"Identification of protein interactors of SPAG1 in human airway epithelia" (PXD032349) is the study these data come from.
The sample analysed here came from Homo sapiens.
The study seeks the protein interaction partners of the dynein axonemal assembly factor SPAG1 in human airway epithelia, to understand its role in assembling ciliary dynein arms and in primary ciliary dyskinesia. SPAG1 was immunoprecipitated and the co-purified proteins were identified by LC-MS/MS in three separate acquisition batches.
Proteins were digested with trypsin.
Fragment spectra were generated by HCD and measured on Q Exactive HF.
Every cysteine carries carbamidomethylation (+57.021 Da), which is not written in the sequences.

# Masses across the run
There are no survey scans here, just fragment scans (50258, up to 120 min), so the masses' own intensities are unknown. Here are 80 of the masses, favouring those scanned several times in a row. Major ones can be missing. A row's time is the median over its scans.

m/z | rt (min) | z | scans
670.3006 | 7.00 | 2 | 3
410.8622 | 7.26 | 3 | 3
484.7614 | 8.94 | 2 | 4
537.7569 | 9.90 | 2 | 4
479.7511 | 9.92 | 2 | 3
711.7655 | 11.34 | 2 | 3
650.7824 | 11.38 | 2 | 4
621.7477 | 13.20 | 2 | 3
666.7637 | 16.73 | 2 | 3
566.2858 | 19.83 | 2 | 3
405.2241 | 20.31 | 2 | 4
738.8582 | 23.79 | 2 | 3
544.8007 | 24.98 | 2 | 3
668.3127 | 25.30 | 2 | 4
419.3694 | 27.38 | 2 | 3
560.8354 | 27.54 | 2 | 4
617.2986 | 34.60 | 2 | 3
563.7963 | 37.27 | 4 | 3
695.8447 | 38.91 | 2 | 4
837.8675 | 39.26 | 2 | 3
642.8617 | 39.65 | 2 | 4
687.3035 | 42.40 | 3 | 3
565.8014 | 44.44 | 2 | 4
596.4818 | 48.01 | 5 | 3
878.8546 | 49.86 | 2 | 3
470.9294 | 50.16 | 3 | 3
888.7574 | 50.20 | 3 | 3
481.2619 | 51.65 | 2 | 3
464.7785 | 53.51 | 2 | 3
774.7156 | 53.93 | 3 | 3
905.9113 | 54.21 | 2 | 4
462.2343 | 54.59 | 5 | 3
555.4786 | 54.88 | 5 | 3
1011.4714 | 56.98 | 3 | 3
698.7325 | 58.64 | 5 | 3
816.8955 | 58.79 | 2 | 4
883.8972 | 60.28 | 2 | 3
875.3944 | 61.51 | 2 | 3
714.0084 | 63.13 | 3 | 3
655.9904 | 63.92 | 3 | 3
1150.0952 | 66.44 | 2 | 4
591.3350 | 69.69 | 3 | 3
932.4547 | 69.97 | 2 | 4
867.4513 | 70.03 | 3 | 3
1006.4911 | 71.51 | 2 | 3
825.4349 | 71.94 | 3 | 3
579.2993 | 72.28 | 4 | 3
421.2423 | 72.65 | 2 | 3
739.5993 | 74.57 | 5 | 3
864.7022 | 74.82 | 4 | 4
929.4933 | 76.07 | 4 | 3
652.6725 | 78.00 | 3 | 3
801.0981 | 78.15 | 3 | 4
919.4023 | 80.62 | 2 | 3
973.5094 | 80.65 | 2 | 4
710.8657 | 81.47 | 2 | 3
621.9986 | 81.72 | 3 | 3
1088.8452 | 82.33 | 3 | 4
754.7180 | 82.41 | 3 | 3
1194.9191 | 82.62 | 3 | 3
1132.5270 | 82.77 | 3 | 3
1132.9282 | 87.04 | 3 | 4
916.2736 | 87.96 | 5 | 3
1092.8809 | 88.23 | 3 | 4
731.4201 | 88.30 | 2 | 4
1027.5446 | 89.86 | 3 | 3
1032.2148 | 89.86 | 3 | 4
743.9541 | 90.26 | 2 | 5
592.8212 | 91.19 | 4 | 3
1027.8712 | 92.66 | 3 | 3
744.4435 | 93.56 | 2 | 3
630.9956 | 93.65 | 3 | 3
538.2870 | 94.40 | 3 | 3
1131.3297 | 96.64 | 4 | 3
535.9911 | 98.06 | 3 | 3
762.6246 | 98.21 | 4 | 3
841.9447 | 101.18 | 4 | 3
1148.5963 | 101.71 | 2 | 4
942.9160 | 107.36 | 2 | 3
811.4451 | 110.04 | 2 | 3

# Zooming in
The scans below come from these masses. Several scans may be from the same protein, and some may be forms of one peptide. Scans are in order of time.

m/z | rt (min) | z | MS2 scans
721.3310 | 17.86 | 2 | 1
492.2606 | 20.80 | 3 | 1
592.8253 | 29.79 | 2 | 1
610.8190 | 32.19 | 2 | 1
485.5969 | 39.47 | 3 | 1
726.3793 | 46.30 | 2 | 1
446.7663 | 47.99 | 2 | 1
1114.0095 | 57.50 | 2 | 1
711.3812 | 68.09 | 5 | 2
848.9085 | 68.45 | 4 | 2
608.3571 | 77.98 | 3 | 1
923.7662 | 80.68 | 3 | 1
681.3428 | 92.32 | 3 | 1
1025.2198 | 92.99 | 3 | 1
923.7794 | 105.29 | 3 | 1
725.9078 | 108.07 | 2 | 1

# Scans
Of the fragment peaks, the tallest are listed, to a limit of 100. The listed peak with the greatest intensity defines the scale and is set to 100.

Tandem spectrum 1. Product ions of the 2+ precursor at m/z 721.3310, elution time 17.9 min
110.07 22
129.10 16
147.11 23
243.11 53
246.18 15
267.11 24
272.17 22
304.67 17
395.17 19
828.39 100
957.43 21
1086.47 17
Best candidate: AGNLEEPSDQEPR (confidence 0.90)
Source protein: UBX domain-containing protein 10 (UBXN10, Q96LJ8)
Peaks accounted for: [(243.11, "b3"), (272.17, "y2"), (828.39, "y7"), (957.43, "y8"), (1086.47, "y9")]

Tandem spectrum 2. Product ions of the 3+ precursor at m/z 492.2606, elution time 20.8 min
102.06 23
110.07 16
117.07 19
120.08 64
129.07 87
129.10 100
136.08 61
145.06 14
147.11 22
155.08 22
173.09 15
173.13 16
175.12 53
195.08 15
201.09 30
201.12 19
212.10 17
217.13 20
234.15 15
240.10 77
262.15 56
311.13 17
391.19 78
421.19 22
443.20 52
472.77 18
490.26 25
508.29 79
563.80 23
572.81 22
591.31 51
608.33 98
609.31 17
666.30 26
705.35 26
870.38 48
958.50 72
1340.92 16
Best candidate: KMAELPVDPM(+15.99)LSK (confidence 0.98)
Source protein: Pre-mRNA-splicing factor ATP-dependent RNA helicase DHX16 (DHX16, O60231)
Peaks accounted for: [(102.06, "imm E"), (129.10, "y1-H2O"), (147.11, "y1"), (234.15, "y2"), (443.20, "b4-NH3"), (508.29, "y9++"), (563.80, "y10-H2O++"), (572.81, "y10++"), (591.31, "y5"), (608.33, "y11++")]

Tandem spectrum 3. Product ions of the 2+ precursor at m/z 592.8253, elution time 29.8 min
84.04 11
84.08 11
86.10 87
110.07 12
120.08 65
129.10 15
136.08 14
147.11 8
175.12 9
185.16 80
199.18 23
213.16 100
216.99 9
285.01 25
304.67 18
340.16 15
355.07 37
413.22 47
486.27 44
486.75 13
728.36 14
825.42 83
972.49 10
Best candidate: VLFPGNAPQNK (confidence 0.99)
Source protein: Microtubule-associated protein 1A (MAP1A, P78559)
Peaks accounted for: [(84.04, "imm Q-NH3"), (84.08, "imm K-NH3"), (86.10, "imm L/I"), (120.08, "imm F"), (129.10, "y1-H2O"), (147.11, "y1"), (185.16, "a2"), (213.16, "b2"), (340.16, "PQN internal"), (413.22, "y8++"), (486.27, "y4"), (486.75, "y9++"), (728.36, "y7"), (825.42, "y8"), (972.49, "y9")]

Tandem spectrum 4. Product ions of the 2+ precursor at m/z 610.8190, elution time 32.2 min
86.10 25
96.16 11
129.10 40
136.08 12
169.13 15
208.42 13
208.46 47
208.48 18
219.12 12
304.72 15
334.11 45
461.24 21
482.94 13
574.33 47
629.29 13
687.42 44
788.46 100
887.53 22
Best candidate: GEM(+15.99)VTILAQSR (confidence 0.99)
Source protein: Tight junction protein 2 (TJP2, Q9UDY2)
Peaks accounted for: [(86.10, "imm L/I"), (334.11, "b3"), (461.24, "y4"), (574.33, "y5"), (629.29, "b6-H2O"), (687.42, "y6"), (788.46, "y7"), (887.53, "y8")]

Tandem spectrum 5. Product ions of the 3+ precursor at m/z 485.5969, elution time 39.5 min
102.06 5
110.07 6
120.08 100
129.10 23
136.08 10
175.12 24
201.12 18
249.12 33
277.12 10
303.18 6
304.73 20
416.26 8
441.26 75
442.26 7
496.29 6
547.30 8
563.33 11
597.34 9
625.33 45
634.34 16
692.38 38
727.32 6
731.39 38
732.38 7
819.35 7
Best candidate: RLPEEVPSFQPR (confidence 0.99)
Source protein: Villin-like protein (VILL, O15195)
Peaks accounted for: [(102.06, "imm E"), (120.08, "imm F"), (175.12, "y1"), (496.29, "b4"), (547.30, "y4"), (597.34, "a5"), (625.33, "b5"), (634.34, "y5"), (731.39, "y6")]

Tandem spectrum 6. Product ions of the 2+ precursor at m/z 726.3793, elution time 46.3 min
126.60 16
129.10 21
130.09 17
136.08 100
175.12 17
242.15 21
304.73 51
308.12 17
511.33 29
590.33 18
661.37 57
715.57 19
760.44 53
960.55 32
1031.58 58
Best candidate: GAYEASLVAASTGVR (confidence 0.90)
Source protein: Intraflagellar transport protein 172 homolog (IFT172, Q9UG01)
Peaks accounted for: [(136.08, "imm Y"), (175.12, "y1"), (242.15, "VAA internal"), (590.33, "y6"), (661.37, "y7"), (760.44, "y8"), (960.55, "y10"), (1031.58, "y11")]

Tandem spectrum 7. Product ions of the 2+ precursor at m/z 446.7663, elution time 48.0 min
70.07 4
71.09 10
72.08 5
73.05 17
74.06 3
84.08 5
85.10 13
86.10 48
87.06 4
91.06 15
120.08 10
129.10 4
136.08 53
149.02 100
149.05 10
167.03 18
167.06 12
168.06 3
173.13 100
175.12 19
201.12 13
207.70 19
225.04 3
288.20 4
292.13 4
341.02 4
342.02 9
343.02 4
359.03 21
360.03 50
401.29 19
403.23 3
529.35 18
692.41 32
Best candidate: SLYQLIR (confidence 0.99)
Source protein: Unconventional myosin-Vc (MYO5C, Q9NQX4)
Peaks accounted for: [(86.10, "imm L/I"), (136.08, "imm Y"), (173.13, "a2"), (175.12, "y1"), (201.12, "b2"), (288.20, "y2"), (292.13, "YQ internal"), (401.29, "y3"), (529.35, "y4"), (692.41, "y5")]

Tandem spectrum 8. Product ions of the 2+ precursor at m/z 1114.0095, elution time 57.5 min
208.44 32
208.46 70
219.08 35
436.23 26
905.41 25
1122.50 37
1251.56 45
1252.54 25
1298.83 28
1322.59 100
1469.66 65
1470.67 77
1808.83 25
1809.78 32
Best candidate: AM(+15.99)LSGPGQFAENETNEVNFR (confidence 0.90)
Source protein: Elongin-C (ELOC, Q15369)
Peaks accounted for: [(219.08, "b2"), (436.23, "y3"), (905.41, "b9"), (1122.50, "y9"), (1251.56, "y10"), (1322.59, "y11"), (1469.66, "y12"), (1470.67, "y12 isotope"), (1808.83, "y16")]

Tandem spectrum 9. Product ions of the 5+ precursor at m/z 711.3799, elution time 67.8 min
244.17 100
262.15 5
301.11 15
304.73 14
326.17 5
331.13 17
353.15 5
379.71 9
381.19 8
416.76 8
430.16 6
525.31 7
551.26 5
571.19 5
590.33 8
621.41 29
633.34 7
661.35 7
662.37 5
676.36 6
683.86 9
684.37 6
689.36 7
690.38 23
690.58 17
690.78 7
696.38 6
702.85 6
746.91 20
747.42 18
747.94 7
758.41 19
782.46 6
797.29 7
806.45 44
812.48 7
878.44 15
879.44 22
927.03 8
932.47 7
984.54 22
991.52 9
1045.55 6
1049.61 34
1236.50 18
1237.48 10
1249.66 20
Best candidate: not identified

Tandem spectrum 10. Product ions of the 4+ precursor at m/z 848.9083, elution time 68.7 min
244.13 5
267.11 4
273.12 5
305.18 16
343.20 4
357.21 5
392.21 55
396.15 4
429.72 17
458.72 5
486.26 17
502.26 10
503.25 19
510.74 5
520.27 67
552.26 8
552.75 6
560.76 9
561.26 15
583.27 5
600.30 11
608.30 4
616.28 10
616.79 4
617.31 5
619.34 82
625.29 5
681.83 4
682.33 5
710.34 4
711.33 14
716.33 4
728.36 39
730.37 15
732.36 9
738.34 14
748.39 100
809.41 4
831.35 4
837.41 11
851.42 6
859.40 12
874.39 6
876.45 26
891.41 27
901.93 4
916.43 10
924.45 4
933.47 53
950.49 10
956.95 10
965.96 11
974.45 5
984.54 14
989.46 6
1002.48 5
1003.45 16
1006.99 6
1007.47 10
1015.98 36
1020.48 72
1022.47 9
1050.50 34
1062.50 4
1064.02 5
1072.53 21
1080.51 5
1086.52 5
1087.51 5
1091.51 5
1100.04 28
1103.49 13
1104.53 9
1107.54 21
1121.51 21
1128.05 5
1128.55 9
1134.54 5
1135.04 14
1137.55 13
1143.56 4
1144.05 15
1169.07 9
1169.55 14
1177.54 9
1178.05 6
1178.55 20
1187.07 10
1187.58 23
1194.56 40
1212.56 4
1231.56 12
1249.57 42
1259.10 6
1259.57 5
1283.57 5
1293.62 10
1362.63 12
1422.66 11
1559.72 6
Best candidate: KDIENQYETQITQIEHEVSSSGQEVQSSAK (confidence 0.99)
Source protein: Keratin, type I cytoskeletal 9 (KRT9, P35527) (or a close relative), a common contaminant
Peaks accounted for: [(244.13, "b2"), (267.11, "EH internal"), (273.12, "SGQ internal"), (305.18, "y3"), (343.20, "TQI internal"), (357.21, "b3"), (392.21, "y4"), (396.15, "EHE internal"), (429.72, "y8-H2O++"), (458.72, "y9-NH3++"), (486.26, "b4"), (502.26, "y5-H2O"), (503.25, "y5-NH3"), (510.74, "b8++"), (520.27, "y5"), (552.26, "b9-H2O++"), (552.75, "b9-NH3++"), (561.26, "b9++"), (583.27, "b5-NH3"), (600.30, "b5"), (616.28, "b10-H2O++"), (619.34, "y6"), (625.29, "b10++"), (681.83, "b11++"), (682.33, "b11++ isotope"), (710.34, "b6-H2O"), (711.33, "b6-NH3"), (728.36, "b6"), (730.37, "y7-H2O"), (732.36, "b12++"), (748.39, "y7"), (859.40, "y8-NH3"), (874.39, "b7-NH3"), (876.45, "y8"), (891.41, "b7"), (916.43, "y9-NH3"), (933.47, "y9"), (956.95, "y18-NH3++"), (1002.48, "y10-H2O"), (1003.45, "b8-NH3"), (1006.99, "y19-H2O++"), (1007.47, "y19-NH3++"), (1015.98, "y19++"), (1020.48, "b8"), (1050.50, "b17++"), (1064.02, "y20-NH3++"), (1072.53, "y20++"), (1091.51, "b18-NH3++"), (1100.04, "b18++"), (1103.49, "b9-H2O"), (1107.54, "y11"), (1121.51, "b9"), (1128.05, "y21-NH3++"), (1128.55, "y21-NH3++ isotope"), (1134.54, "b19-H2O++"), (1135.04, "b19-NH3++"), (1143.56, "b19++"), (1177.54, "y12-NH3"), (1178.05, "b20-H2O++"), (1178.55, "b20-NH3++"), (1187.07, "b20++"), (1187.58, "b20++ isotope"), (1194.56, "y12"), (1231.56, "b10-H2O"), (1249.57, "b10"), (1259.10, "b22++"), (1293.62, "y13"), (1362.63, "b11"), (1422.66, "y14"), (1559.72, "y15")]

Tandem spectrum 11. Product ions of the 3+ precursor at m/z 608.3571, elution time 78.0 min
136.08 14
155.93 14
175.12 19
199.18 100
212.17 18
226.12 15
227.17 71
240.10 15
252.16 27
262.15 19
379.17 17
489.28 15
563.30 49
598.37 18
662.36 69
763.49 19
Best candidate: LIILANGGPQALVQIM(+15.99)R (confidence 0.90)
Source protein: Junction plakoglobin (JUP, P14923)
Peaks accounted for: [(175.12, "y1"), (199.18, "a2"), (226.12, "PQ internal"), (227.17, "b2"), (563.30, "y4"), (598.37, "y5-CH4SO"), (662.36, "y5")]

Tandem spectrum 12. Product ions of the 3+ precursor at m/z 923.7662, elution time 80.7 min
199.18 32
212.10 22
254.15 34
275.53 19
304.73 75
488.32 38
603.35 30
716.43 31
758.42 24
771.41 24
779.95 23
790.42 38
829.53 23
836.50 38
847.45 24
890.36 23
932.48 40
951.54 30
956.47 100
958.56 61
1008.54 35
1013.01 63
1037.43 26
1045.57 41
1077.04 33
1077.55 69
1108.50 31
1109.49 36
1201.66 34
Best candidate: SRELDECFAQANDQM(+15.99)EILDSLIR (confidence 0.90)
Source protein: Desmoplakin (DSP, P15924)
Peaks accounted for: [(488.32, "y4"), (603.35, "y5"), (716.43, "y6"), (890.36, "b7"), (958.56, "y8"), (1037.43, "b8")]

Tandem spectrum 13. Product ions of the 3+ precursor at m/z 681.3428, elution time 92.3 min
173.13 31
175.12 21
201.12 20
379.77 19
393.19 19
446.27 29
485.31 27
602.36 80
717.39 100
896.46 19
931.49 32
Best candidate: ISFDLAEYTADVDGVGTLR (confidence 0.90)
Source protein: GDP-mannose 4,6 dehydratase (GMDS, O60547)
Peaks accounted for: [(173.13, "a2"), (175.12, "y1"), (201.12, "b2"), (446.27, "y4"), (602.36, "y6"), (717.39, "y7"), (931.49, "y9")]

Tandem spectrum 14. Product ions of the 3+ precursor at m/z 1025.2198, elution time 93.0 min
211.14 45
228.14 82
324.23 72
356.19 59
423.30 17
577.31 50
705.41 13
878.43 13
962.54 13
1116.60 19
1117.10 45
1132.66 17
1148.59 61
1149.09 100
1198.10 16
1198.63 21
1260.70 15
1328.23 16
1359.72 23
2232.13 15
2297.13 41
Best candidate: NIQPIIVPGM(+15.99)LEYESLQGISGLKPTGFR (confidence 0.90)
Source protein: Unconventional myosin-Vc (MYO5C, Q9NQX4)
Peaks accounted for: [(211.14, "PI internal"), (228.14, "b2"), (324.23, "PII internal"), (356.19, "b3"), (423.30, "PIIV internal"), (577.31, "y5"), (705.41, "y6"), (962.54, "y9"), (1132.66, "y11"), (1148.59, "y21++"), (1149.09, "y21++ isotope"), (1198.10, "y22++"), (1260.70, "y12"), (1359.72, "y25++")]

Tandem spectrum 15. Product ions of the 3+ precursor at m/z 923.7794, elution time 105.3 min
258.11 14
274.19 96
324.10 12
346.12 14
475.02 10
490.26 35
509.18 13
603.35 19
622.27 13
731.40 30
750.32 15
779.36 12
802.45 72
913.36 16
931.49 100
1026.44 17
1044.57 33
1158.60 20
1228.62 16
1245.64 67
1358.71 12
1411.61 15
Best candidate: YCGQLQM(+31.99)IQEQISNLEAQITDVR (confidence 0.90)
Source protein: Keratin, type I cytoskeletal 9 (KRT9, P35527) (or a close relative), a common contaminant
Peaks accounted for: [(258.11, "QE internal"), (274.19, "y2"), (324.10, "b2"), (346.12, "CGQ internal"), (490.26, "y4"), (509.18, "b4"), (603.35, "y5"), (622.27, "b5"), (731.40, "y6"), (750.32, "b6"), (802.45, "y7"), (913.36, "b7"), (931.49, "y8"), (1026.44, "b8"), (1044.57, "y9"), (1158.60, "y10"), (1228.62, "y11-NH3"), (1245.64, "y11"), (1358.71, "y12"), (1411.61, "b11")]

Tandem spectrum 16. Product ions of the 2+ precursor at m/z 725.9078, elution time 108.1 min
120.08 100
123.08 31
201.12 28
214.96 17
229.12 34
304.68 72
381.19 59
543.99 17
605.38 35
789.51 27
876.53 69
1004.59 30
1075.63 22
Best candidate: DLFAQSLAGLLFR (confidence 0.99)
Source protein: Ral GTPase-activating protein subunit alpha-2 (RALGAPA2, Q2PPJ7)
Peaks accounted for: [(120.08, "imm F"), (201.12, "a2"), (229.12, "b2"), (605.38, "y5"), (876.53, "y8"), (1004.59, "y9"), (1075.63, "y10")]

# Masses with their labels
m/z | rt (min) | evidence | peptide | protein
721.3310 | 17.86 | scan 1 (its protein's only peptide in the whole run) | AGNLEEPSDQEPR | UBXN10 (rests on one peptide)
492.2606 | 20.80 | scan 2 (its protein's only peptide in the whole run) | KMAELPVDPM(+15.99)LSK | DHX16 (rests on one peptide)
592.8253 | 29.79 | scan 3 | VLFPGNAPQNK | MAP1A
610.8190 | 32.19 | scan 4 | GEM(+15.99)VTILAQSR | TJP2
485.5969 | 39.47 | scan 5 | RLPEEVPSFQPR | VILL
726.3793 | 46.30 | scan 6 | GAYEASLVAASTGVR | IFT172
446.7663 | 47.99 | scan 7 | SLYQLIR | MYO5C
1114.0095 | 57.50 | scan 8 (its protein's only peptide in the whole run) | AM(+15.99)LSGPGQFAENETNEVNFR | ELOC (rests on one peptide)
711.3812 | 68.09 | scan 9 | no label | -
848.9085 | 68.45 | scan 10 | KDIENQYETQITQIEHEVSSSGQEVQSSAK | KRT9 (or a close relative), a contaminant
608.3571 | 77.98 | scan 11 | LIILANGGPQALVQIM(+15.99)R | JUP
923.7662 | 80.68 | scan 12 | SRELDECFAQANDQM(+15.99)EILDSLIR | DSP
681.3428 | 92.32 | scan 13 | ISFDLAEYTADVDGVGTLR | GMDS
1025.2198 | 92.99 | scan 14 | NIQPIIVPGM(+15.99)LEYESLQGISGLKPTGFR | MYO5C
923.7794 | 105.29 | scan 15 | YCGQLQM(+31.99)IQEQISNLEAQITDVR | KRT9 (or a close relative), a contaminant
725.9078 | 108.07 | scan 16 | DLFAQSLAGLLFR | RALGAPA2

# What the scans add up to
- Scans 7 and 14: 2 peptides of Unconventional myosin-Vc (MYO5C, Q9NQX4). These scans cover residues 825-831 and 1507-1534 of its 1742 residues.
- Scans 10 and 15: 2 peptides of Keratin, type I cytoskeletal 9 (KRT9, P35527), a common contaminant. These scans cover residues 339-368 and 405-427 of its 623 residues.